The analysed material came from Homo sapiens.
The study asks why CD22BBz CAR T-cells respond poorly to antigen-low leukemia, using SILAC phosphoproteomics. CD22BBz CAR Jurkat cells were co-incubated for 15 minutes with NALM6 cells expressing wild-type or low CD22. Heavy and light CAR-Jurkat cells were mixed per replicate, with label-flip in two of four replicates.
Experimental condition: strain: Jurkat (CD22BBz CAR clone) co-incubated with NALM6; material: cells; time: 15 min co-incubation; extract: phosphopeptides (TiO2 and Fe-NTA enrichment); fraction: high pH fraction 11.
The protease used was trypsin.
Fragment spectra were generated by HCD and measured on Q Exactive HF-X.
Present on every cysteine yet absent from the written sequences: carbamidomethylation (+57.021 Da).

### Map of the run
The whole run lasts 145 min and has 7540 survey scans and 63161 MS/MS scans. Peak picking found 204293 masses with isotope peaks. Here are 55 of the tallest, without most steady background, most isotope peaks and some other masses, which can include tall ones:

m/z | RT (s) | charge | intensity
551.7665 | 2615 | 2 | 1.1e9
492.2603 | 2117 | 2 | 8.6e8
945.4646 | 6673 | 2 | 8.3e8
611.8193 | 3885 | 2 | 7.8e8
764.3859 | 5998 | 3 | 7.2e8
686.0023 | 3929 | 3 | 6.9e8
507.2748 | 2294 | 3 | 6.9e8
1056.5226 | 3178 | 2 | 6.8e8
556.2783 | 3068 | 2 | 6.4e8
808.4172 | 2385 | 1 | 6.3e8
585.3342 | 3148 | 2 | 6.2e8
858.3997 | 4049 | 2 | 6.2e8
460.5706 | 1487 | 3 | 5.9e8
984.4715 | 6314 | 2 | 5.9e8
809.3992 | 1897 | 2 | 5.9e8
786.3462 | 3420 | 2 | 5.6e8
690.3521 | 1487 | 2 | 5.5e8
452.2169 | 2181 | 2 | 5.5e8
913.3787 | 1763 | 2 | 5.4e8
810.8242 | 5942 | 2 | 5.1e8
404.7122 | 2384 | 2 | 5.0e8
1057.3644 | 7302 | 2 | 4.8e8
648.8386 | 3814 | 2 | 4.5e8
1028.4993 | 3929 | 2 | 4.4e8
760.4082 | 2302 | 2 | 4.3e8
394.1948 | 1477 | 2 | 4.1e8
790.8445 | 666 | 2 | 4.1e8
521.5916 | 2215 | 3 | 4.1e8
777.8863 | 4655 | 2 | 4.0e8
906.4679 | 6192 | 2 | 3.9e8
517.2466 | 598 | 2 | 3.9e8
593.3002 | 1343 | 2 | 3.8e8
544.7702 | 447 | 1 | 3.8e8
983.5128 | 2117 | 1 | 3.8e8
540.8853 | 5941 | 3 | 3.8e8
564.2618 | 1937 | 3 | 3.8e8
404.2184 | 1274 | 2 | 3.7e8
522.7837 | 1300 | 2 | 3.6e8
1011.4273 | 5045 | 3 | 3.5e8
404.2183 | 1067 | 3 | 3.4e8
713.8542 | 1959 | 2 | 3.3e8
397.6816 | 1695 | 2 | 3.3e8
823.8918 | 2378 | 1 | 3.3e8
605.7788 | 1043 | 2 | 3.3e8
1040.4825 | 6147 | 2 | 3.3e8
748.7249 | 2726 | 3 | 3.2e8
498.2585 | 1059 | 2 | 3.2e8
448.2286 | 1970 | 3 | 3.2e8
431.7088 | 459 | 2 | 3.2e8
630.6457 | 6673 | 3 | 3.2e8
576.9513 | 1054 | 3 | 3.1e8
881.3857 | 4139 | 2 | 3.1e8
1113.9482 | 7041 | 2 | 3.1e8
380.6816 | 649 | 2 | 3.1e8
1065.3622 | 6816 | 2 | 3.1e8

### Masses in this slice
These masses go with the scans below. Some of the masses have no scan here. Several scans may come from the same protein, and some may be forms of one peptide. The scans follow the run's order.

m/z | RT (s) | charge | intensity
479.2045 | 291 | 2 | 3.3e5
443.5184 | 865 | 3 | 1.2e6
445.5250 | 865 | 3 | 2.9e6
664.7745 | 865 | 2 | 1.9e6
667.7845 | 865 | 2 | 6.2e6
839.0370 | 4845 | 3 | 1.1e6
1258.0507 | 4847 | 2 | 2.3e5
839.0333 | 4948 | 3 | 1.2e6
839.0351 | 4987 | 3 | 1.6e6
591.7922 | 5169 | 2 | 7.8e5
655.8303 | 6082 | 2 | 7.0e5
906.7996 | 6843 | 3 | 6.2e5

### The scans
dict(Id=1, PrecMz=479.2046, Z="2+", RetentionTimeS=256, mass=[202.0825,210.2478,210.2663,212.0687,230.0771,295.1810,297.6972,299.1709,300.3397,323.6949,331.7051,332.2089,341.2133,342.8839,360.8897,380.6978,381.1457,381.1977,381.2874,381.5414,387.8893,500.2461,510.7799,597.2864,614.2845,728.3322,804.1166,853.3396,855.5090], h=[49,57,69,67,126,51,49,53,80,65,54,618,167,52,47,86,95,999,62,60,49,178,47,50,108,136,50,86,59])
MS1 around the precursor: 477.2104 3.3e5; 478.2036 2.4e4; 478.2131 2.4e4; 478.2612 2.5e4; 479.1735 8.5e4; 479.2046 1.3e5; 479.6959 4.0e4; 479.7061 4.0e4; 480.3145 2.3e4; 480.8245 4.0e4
Identified fragments: 202.0825 is a2, 212.0687 is b2-H2O, 230.0771 is b2, 597.2864 is y4, 728.3322 is y5
Proposed sequence: DNMK(+4)S(ph)M(ox)K(+4), probability 0.30
From: Zinc finger MYM-type protein 1 (ZMYM1, Q5SVZ6), if the peptide is right

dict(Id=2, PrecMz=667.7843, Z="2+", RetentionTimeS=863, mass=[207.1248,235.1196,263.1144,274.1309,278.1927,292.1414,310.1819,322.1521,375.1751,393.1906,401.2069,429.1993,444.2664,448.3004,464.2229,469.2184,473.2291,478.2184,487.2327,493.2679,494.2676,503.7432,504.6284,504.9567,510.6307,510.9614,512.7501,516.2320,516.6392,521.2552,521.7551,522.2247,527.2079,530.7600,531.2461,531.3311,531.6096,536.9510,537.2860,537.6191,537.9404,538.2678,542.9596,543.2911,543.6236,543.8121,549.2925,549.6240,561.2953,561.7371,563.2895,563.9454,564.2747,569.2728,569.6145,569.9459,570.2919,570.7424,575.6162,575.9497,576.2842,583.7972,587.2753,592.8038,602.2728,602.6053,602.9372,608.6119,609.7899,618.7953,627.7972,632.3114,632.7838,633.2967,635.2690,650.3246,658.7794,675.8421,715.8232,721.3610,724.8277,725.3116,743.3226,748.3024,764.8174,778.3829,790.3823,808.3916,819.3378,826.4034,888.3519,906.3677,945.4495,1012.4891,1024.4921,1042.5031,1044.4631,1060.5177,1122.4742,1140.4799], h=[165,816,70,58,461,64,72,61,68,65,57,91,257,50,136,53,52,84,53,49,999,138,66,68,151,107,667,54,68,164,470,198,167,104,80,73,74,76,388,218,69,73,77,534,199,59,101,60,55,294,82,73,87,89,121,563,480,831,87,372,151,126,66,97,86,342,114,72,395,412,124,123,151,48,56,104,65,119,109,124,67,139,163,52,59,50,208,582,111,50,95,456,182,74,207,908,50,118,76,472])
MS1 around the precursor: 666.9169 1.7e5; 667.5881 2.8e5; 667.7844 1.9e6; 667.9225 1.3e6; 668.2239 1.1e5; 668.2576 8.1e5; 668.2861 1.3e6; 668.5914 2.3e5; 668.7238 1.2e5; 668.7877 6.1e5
Identified fragments: 274.1309 is b3-H2O, 292.1414 is b3, 310.1819 is y2, 322.1521 is internal PHS, 393.1906 is internal PHSA, 401.2069 is a4, 429.1993 is b4, 473.2291 is y9-H3PO4(2+), 494.2676 is y4, 516.2320 is b5, 521.7551 is y10-H3PO4(2+), 561.7371 is y10-H2O(2+), 563.2895 is y5-H3PO4, 570.7424 is y10(2+), 587.2753 is b6, 618.7953 is prec-H3PO4(2+), 650.3246 is y6-H3PO4, 658.7794 is prec-H2O(2+), 721.3610 is y7-H3PO4, 743.3226 is b8-H3PO4, 748.3024 is y6, 808.3916 is y8-H3PO4, 819.3378 is y7, 888.3519 is y8-H2O, 906.3677 is y8, 945.4495 is y9-H3PO4, 1042.5031 is y10-H3PO4, 1122.4742 is y10-H2O, 1140.4799 is y10
Proposed sequence: GHPHSASS(ph)PSER(+6), probability 0.80; GHPHSAS(ph)SPSER(+6), probability 0.20
Too few site-determining ions to place the modification firmly.
From: Condensin complex subunit 2 (NCAPH, Q15003)

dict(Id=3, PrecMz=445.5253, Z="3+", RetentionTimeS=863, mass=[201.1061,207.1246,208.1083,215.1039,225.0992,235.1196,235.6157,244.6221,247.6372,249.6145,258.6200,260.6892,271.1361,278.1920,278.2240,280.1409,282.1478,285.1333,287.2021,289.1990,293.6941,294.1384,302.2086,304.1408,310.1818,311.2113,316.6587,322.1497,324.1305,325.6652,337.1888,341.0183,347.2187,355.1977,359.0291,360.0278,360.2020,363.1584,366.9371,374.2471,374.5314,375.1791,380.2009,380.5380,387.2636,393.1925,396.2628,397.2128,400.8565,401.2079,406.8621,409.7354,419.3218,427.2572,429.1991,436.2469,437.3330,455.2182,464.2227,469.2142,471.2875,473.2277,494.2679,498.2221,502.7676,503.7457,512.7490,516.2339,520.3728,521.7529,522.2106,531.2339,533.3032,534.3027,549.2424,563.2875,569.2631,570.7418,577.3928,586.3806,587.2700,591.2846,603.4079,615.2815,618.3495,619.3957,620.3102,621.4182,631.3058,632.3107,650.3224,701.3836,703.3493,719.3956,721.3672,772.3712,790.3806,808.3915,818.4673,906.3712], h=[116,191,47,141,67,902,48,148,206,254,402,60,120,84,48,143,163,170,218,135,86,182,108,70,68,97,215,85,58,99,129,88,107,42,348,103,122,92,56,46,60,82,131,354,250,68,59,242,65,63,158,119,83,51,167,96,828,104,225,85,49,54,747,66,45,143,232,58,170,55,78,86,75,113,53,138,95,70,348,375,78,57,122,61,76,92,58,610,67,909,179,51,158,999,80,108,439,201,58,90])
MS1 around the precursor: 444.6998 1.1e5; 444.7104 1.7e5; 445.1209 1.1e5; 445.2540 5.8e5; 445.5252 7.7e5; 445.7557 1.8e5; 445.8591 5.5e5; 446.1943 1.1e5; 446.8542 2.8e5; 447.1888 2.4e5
Identified fragments: 215.1039 is b4(2+), 247.6372 is y4(2+), 249.6145 is b5-H2O(2+), 258.6200 is b5(2+), 282.1478 is y5-H3PO4(2+), 285.1333 is b6-H2O(2+), 294.1384 is b6(2+), 304.1408 is internal PHS-H2O, 310.1818 is y2, 322.1497 is internal PHS, 325.6652 is y6-H3PO4(2+), 397.2128 is y3, 401.2079 is a4, 429.1991 is b4, 473.2277 is y9-H3PO4(2+), 494.2679 is y4, 498.2221 is b5-H2O, 516.2339 is b5, 521.7529 is y10-H3PO4(2+), 563.2875 is y5-H3PO4, 569.2631 is b6-H2O, 570.7418 is y10(2+), 587.2700 is b6, 650.3224 is y6-H3PO4, 808.3915 is y8-H3PO4, 906.3712 is y8
Proposed sequence: GHPHSASS(ph)PSER(+6), probability 0.98
From: Condensin complex subunit 2 (NCAPH, Q15003)

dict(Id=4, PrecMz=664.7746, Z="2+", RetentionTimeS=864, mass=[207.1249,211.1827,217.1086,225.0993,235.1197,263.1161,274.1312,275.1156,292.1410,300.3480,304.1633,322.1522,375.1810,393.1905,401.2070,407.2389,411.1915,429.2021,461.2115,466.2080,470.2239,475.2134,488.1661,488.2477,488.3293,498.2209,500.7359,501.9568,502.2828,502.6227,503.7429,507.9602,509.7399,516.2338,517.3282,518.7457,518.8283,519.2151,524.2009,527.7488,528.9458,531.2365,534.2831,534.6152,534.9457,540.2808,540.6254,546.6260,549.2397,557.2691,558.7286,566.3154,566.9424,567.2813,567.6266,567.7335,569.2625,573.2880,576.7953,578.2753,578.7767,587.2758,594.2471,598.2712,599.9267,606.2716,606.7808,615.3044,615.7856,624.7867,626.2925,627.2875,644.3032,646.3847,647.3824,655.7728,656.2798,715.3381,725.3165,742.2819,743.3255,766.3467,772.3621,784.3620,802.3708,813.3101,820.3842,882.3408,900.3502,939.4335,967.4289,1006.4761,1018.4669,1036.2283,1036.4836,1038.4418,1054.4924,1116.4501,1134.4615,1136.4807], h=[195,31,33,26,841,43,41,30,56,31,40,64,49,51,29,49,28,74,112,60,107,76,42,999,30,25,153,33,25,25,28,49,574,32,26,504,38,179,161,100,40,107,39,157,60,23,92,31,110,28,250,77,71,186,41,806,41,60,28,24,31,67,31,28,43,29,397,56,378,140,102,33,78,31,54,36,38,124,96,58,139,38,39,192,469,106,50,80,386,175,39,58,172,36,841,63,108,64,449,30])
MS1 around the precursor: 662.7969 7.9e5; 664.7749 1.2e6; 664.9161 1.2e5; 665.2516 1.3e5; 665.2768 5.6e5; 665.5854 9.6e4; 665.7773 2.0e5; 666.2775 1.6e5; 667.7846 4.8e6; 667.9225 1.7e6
Relative to scan 3, this peptide measures about 6.02 Da lighter. Recurring here: that scan's b4, b5 and b6. Shifted by that mass, divided by the ion's charge: that scan's y2 to 304.1633, y4 to 488.2477, y8 to 900.3502, y10(2+) to 567.7335.
Identified fragments: 207.1249 is internal HP-CO, 225.0993 is internal HS, 235.1197 is internal HP, 274.1312 is b3-H2O, 292.1410 is b3, 304.1633 is y2, 322.1522 is internal PHS, 393.1905 is internal PHSA, 401.2070 is a4, 411.1915 is b4-H2O, 429.2021 is b4, 470.2239 is y9-H3PO4(2+), 488.2477 is y4, 498.2209 is b5-H2O, 516.2338 is b5, 518.7457 is y10-H3PO4(2+), 519.2151 is y9(2+), 557.2691 is y5-H3PO4, 558.7286 is y10-H2O(2+), 567.7335 is y10(2+), 569.2625 is b6-H2O, 587.2758 is b6, 615.7856 is prec-H3PO4(2+), 644.3032 is y6-H3PO4, 655.7728 is prec-H2O(2+), 656.2798 is prec-H2O(2+)+i, 715.3381 is y7-H3PO4, 742.2819 is y6, 743.3255 is b8-H3PO4, 802.3708 is y8-H3PO4, 813.3101 is y7, 882.3408 is y8-H2O, 900.3502 is y8, 939.4335 is y9-H3PO4, 1036.4836 is y10-H3PO4, 1116.4501 is y10-H2O, 1134.4615 is y10
Proposed sequence: GHPHSASS(ph)PSER, probability 0.80; GHPHSAS(ph)SPSER, probability 0.15
Too few site-determining ions to place the modification firmly.
From: Condensin complex subunit 2 (NCAPH, Q15003)

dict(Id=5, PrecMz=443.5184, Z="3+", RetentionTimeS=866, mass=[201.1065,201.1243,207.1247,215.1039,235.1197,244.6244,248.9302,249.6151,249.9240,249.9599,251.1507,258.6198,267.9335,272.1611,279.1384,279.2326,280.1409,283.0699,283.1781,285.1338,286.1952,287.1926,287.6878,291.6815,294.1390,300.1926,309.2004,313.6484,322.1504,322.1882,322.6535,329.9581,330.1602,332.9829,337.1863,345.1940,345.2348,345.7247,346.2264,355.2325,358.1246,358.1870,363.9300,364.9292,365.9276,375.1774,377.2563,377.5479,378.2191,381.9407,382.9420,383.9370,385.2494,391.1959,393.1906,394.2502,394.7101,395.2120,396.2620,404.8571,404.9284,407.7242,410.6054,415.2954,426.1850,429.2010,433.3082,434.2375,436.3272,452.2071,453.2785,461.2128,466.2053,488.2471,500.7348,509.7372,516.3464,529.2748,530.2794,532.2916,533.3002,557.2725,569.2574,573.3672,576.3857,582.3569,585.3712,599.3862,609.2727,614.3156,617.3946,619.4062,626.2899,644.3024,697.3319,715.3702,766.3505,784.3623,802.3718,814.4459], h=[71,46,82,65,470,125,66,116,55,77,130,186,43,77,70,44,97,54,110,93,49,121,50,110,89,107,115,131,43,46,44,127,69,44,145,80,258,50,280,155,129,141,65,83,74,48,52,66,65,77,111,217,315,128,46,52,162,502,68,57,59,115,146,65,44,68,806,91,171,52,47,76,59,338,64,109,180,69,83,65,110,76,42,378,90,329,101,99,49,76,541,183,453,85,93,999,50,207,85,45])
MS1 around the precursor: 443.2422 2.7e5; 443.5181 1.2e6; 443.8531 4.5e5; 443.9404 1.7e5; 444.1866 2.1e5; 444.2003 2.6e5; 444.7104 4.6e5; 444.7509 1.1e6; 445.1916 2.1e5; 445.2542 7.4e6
Compared with scan 3, this peptide measures about 6.02 Da lighter. The peaks in common include scan 3's b4, b4(2+), b5(2+) and b6(2+). Shifted by that mass, divided by the ion's charge: that scan's y3 to 391.1959, y4 to 488.2471, y4(2+) to 244.6244.
Identified fragments: 215.1039 is b4(2+), 244.6244 is y4(2+), 249.6151 is b5-H2O(2+), 258.6198 is b5(2+), 279.1384 is y5-H3PO4(2+), 285.1338 is b6-H2O(2+), 294.1390 is b6(2+), 322.6535 is y6-H3PO4(2+), 391.1959 is y3, 429.2010 is b4, 488.2471 is y4, 557.2725 is y5-H3PO4, 569.2574 is b6-H2O, 644.3024 is y6-H3PO4, 802.3718 is y8-H3PO4
Proposed sequence: GHPHSASS(ph)PSER, probability 0.80; GHPHSAS(ph)SPSER, probability 0.05
Too few site-determining ions to place the modification firmly.
From: Condensin complex subunit 2 (NCAPH, Q15003)

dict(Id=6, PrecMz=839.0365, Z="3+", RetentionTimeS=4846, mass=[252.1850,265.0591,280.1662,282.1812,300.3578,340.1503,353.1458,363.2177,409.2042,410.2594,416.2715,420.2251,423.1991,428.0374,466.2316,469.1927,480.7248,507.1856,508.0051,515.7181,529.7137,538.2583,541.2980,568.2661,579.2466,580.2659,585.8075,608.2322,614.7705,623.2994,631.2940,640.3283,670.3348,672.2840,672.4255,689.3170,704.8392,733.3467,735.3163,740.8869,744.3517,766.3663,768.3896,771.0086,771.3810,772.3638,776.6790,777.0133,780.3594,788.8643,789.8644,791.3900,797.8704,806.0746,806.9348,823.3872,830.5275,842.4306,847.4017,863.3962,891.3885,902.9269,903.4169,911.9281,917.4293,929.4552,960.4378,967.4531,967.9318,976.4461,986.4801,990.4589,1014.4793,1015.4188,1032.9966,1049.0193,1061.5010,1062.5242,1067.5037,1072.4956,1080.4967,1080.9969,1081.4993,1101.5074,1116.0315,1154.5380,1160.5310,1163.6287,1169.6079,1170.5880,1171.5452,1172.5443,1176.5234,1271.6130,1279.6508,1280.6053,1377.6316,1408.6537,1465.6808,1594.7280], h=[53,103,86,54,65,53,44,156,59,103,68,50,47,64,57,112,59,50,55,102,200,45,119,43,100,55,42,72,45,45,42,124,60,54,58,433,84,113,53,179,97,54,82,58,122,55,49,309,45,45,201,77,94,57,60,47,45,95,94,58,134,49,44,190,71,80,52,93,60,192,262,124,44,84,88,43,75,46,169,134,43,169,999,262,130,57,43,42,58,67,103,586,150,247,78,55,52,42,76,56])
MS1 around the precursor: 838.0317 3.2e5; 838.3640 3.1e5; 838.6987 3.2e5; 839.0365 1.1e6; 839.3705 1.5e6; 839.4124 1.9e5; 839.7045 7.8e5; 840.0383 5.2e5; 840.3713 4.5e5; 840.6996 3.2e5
Identified fragments: 252.1850 is y2, 353.1458 is b4-H3PO4, 410.2594 is y4, 423.1991 is internal VEGH, 466.2316 is b5-H3PO4, 507.1856 is internal PS(ph)LE, 541.2980 is y5, 623.2994 is b12-H3PO4(2+), 670.3348 is y6, 672.2840 is b12(2+), 704.8392 is y14(2+), 733.3467 is y15(2+), 771.3810 is y7, 777.0133 is y22(3+), 788.8643 is y16-H2O(2+), 797.8704 is y16(2+), 823.3872 is b8-H3PO4, 842.4306 is y8, 847.4017 is y17(2+), 902.9269 is y18-H2O(2+), 903.4169 is y18-NH3(2+), 911.9281 is y18(2+), 929.4552 is y9, 967.4531 is y19-H2O(2+), 967.9318 is y19-NH3(2+), 976.4461 is y19(2+), 986.4801 is y10, 1032.9966 is y20(2+), 1067.5037 is y21-H3PO4(2+), 1101.5074 is y11, 1116.0315 is y22-H3PO4(2+), 1154.5380 is y12-H2O, 1172.5443 is y12, 1271.6130 is y13, 1408.6537 is y14, 1465.6808 is y15, 1594.7280 is y16
Proposed sequence: DAPS(ph)LEEVEGHVADGSATEMGTTK(+4), probability 0.99
From: Condensin complex subunit 2 (NCAPH, Q15003)

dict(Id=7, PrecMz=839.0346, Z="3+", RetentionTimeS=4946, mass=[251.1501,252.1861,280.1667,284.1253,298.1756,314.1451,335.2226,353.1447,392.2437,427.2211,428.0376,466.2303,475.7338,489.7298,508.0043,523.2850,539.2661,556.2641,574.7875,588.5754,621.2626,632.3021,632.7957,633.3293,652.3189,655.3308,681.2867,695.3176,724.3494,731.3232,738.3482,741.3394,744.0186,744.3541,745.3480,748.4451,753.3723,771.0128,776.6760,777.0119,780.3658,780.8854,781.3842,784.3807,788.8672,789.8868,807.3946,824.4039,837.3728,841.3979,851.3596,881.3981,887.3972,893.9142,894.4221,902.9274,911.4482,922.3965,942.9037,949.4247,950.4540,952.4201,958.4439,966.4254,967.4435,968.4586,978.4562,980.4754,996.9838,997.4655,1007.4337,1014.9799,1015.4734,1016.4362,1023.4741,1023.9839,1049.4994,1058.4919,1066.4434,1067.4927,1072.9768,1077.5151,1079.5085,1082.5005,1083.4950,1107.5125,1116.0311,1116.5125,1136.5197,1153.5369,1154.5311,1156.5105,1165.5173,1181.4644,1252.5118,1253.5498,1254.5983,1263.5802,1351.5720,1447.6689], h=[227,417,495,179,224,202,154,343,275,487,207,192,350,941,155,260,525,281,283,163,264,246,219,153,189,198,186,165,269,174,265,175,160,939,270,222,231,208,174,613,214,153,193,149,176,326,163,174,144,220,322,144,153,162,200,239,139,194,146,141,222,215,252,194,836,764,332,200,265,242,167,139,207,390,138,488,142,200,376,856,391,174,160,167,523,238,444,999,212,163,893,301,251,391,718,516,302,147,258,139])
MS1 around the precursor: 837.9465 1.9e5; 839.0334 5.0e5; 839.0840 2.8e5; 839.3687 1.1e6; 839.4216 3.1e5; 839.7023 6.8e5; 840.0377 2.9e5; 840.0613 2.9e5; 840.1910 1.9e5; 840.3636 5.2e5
Identified fragments: 252.1861 is y2, 280.1667 is internal PSL-H2O, 284.1253 is b3, 298.1756 is internal PSL, 335.2226 is y3-H3PO4, 353.1447 is b4-H2O, 392.2437 is y4-H3PO4, 427.2211 is internal PSLE, 466.2303 is b5-H2O, 523.2850 is y5-H3PO4, 556.2641 is internal PSLEE, 621.2626 is y5, 632.3021 is b12(2+), 652.3189 is y6-H3PO4, 655.3308 is internal PSLEEV, 724.3494 is y15-H3PO4(2+), 753.3723 is y7-H3PO4, 777.0119 is y22(3+), 788.8672 is y16-H3PO4(2+), 824.4039 is y8-H3PO4, 841.3979 is b8, 851.3596 is y7, 887.3972 is y17(2+), 902.9274 is y18-H3PO4(2+), 911.4482 is y9-H3PO4, 922.3965 is y8, 942.9037 is y18-H2O(2+), 952.4201 is b9-H2O, 967.4435 is y19-H3PO4(2+), 968.4586 is y10-H3PO4, 1007.4337 is y19-H2O(2+), 1016.4362 is y19(2+), 1023.9839 is y20-H3PO4(2+), 1066.4434 is y10, 1067.4927 is y21-H3PO4(2+), 1072.9768 is y20(2+), 1083.4950 is y11-H3PO4, 1116.0311 is y22-H3PO4(2+), 1154.5311 is y12-H3PO4, 1156.5105 is y22-NH3(2+), 1181.4644 is y11, 1252.5118 is y12, 1263.5802 is b12, 1351.5720 is y13, 1447.6689 is y15-H3PO4
Proposed sequence: DAPSLEEVEGHVADGSATEMGT(ph)TK(+4), probability 0.55; DAPSLEEVEGHVADGSATEMGTT(ph)K(+4), probability 0.45
Too few site-determining ions to place the modification firmly.
From: Condensin complex subunit 2 (NCAPH, Q15003)

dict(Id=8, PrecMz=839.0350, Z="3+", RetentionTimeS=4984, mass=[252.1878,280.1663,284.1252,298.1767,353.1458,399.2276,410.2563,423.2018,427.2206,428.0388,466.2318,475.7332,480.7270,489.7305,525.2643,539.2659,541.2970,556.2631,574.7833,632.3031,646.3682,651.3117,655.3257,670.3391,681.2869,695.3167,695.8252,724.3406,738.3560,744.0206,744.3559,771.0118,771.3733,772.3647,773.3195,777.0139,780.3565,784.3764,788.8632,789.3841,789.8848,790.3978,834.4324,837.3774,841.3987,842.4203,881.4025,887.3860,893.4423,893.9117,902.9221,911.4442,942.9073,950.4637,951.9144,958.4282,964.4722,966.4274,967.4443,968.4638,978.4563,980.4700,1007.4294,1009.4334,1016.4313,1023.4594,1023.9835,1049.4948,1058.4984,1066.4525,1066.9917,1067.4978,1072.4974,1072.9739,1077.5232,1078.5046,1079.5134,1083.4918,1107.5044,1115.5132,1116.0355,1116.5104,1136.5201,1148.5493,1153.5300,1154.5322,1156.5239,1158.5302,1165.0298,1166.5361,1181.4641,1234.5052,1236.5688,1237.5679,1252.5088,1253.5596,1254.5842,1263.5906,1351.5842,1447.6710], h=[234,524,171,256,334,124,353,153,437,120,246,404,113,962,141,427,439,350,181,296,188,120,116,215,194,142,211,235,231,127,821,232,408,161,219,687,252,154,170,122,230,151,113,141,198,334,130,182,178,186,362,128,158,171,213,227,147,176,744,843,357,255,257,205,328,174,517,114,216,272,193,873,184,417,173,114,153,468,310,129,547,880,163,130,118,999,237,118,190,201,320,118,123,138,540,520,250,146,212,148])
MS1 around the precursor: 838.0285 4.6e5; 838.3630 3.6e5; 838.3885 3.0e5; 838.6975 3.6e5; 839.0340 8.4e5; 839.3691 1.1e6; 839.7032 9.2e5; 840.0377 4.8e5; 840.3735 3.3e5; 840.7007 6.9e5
The same precursor as scan 6, but 2 min later. A modification may sit on another residue here, which would move the fragments between the two sites. Shared peaks include scan 6's y2, y4, y5, y6, y7, y8 and y22(3+).
Identified fragments: 252.1878 is y2, 280.1663 is internal PSL-H2O, 284.1252 is b3, 298.1767 is internal PSL, 353.1458 is b4-H2O, 410.2563 is y4, 423.2018 is internal VEGH, 427.2206 is internal PSLE, 466.2318 is b5-H2O, 541.2970 is y5, 556.2631 is internal PSLEE, 632.3031 is b12(2+), 670.3391 is y6, 695.8252 is y14-H3PO4(2+), 724.3406 is y15-H3PO4(2+), 771.3733 is y7, 773.3195 is y15(2+), 777.0139 is y22(3+), 788.8632 is y16-H3PO4(2+), 841.3987 is b8, 842.4203 is y8, 887.3860 is y17(2+), 902.9221 is y18-H3PO4(2+), 911.4442 is y9-H3PO4, 942.9073 is y18-H2O(2+), 951.9144 is y18(2+), 967.4443 is y19-H3PO4(2+), 968.4638 is y10-H3PO4, 1007.4294 is y19-H2O(2+), 1009.4334 is y9, 1016.4313 is y19(2+), 1023.9835 is y20-H3PO4(2+), 1066.4525 is y10, 1067.4978 is y21-H3PO4(2+), 1072.9739 is y20(2+), 1083.4918 is y11-H3PO4, 1116.0355 is y22-H3PO4(2+), 1154.5322 is y12-H3PO4, 1165.0298 is y22(2+), 1181.4641 is y11, 1234.5052 is y12-H2O, 1252.5088 is y12, 1263.5906 is b12, 1351.5842 is y13, 1447.6710 is y15-H3PO4
Proposed sequence: DAPSLEEVEGHVADGS(ph)ATEMGTTK(+4), probability 0.85; DAPSLEEVEGHVADGSAT(ph)EMGTTK(+4), probability 0.10
Too few site-determining ions to place the modification firmly.
From: Condensin complex subunit 2 (NCAPH, Q15003)

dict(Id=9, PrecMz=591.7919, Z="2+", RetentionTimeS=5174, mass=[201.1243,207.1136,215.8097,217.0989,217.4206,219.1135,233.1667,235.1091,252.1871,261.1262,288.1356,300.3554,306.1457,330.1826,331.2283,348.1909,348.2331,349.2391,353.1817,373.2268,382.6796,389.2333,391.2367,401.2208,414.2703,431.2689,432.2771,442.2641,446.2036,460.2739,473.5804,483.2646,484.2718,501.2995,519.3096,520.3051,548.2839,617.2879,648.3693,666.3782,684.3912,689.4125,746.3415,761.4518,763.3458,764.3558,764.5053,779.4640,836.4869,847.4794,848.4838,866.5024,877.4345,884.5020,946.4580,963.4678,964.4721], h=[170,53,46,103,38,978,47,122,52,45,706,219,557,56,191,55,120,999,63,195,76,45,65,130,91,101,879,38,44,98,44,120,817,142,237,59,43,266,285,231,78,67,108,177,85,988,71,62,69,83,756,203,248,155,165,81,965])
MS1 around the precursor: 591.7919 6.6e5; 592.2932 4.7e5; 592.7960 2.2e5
Identified fragments: 201.1243 is internal SI, 207.1136 is internal FS-CO, 217.0989 is internal FS-H2O, 219.1135 is b2, 235.1091 is internal FS, 252.1871 is y2, 288.1356 is b3-H2O, 306.1457 is b3, 330.1826 is internal FSI-H2O, 331.2283 is y3-H2O, 348.1909 is internal FSI, 349.2391 is y3, 382.6796 is y6(2+), 401.2208 is b4-H2O, 432.2771 is y4-H3PO4, 519.3096 is y5-H3PO4, 548.2839 is b5-H2O, 617.2879 is y5, 666.3782 is y6-H3PO4, 746.3415 is y6-H2O, 764.3558 is y6, 779.4640 is y7-H3PO4, 866.5024 is y8-H3PO4, 877.4345 is y7, 946.4580 is y8-H2O, 964.4721 is y8
Proposed sequence: AFSIFST(ph)PTK(+4), probability 0.90; AFSIFS(ph)TPTK(+4), probability 0.10
Too few site-determining ions to place the modification firmly.
From: Zinc finger protein 493 (ZNF493, Q6ZR52)

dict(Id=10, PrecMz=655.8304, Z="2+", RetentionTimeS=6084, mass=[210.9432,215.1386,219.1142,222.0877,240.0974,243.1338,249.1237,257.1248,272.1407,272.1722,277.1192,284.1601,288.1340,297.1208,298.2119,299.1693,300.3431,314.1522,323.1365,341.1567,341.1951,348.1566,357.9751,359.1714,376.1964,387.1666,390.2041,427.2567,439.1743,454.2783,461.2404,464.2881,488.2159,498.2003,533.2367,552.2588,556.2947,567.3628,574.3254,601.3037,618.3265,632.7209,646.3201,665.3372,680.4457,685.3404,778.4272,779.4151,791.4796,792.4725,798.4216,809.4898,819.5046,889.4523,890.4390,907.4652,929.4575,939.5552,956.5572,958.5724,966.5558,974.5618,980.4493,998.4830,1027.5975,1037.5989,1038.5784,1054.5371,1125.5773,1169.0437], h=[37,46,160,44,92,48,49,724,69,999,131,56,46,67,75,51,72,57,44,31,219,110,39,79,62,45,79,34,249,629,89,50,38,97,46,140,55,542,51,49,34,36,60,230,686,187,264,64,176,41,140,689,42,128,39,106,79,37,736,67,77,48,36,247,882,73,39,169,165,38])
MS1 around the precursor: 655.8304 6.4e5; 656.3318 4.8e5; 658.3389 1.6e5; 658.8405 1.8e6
Identified fragments: no assignments
Proposed sequence: none found

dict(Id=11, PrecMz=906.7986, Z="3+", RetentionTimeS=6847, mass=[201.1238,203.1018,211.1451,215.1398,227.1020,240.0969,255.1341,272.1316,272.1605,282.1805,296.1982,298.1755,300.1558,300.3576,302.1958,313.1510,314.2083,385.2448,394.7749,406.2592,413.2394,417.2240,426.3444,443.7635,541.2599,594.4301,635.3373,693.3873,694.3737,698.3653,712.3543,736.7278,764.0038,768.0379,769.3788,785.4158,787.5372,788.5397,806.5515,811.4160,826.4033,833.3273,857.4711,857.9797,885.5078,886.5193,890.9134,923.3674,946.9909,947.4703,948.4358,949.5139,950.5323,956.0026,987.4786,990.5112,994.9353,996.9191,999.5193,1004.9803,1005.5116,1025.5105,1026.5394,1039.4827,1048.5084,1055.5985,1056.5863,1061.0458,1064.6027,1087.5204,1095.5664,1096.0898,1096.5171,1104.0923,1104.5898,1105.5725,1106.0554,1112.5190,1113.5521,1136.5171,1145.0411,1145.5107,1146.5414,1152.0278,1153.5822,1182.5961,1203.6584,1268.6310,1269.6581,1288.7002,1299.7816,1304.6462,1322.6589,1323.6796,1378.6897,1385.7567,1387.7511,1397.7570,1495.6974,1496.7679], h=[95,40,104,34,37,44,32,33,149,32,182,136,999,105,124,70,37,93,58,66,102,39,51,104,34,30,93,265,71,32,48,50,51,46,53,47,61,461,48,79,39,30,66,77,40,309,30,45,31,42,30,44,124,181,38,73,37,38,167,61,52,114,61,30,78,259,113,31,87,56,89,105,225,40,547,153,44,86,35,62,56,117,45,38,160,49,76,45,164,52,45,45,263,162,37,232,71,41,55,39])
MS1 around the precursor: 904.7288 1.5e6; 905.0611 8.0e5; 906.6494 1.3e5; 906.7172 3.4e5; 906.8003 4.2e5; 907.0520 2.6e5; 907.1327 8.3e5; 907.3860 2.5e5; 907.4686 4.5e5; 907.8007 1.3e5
Identified fragments: 201.1238 is internal IS, 211.1451 is internal IP, 272.1605 is a3, 298.1755 is internal PIS, 300.1558 is b3, 385.2448 is a4, 394.7749 is y7-H3PO4(2+), 413.2394 is b4, 426.3444 is y3, 443.7635 is y7(2+), 594.4301 is y5-H3PO4, 788.5397 is y7-H3PO4, 886.5193 is y7, 947.4703 is y18-H2O(2+), 956.0026 is y19-H3PO4(2+), 999.5193 is y20-H3PO4(2+), 1004.9803 is y19(2+), 1048.5084 is y20(2+), 1104.5898 is y22-H3PO4(2+), 1153.5822 is y22(2+), 1322.6589 is y25-NH3(2+), 1397.7570 is y14-H3PO4
Proposed sequence: GELIPISPSTEVGGSGIGT(ph)PPS(ph)VLK(+4)R(+6), probability 0.65; GELIPISPSTEVGGS(ph)GIGTPPS(ph)VLK(+4)R(+6), probability 0.20
Too few site-determining ions to place the modification firmly.
From: Myb-related protein B (MYBL2, P10244)

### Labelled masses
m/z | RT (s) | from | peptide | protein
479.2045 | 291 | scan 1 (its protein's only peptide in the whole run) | DNMK(+4)S(ph)M(ox)K(+4) (only a guess) | ZMYM1, if the peptide is right (rests on one peptide)
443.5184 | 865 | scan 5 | GHPHSASS(ph)PSER (site uncertain) | NCAPH
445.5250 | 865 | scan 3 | GHPHSASS(ph)PSER(+6) | NCAPH
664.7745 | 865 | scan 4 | GHPHSASS(ph)PSER (site uncertain) | NCAPH
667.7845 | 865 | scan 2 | GHPHSASS(ph)PSER(+6) (site uncertain) | NCAPH
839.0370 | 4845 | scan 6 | DAPS(ph)LEEVEGHVADGSATEMGTTK(+4) | NCAPH
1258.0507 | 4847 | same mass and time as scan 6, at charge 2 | DAPS(ph)LEEVEGHVADGSATEMGTTK(+4) | NCAPH
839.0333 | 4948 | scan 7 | DAPSLEEVEGHVADGSATEMGT(ph)TK(+4) (site uncertain) | NCAPH
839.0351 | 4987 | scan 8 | DAPSLEEVEGHVADGS(ph)ATEMGTTK(+4) (site uncertain) | NCAPH
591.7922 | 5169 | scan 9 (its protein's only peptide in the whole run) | AFSIFST(ph)PTK(+4) (site uncertain) | ZNF493 (rests on one peptide)
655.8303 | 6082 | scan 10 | unassigned | -
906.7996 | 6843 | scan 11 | GELIPISPSTEVGGSGIGT(ph)PPS(ph)VLK(+4)R(+6) (site uncertain) | MYBL2

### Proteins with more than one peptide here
- Scans 2, 3, 4, 5, 6, 7 and 8: 2 peptides of Condensin complex subunit 2 (NCAPH, Q15003). These scans cover residues 21-32 and 186-209 of its 741 residues.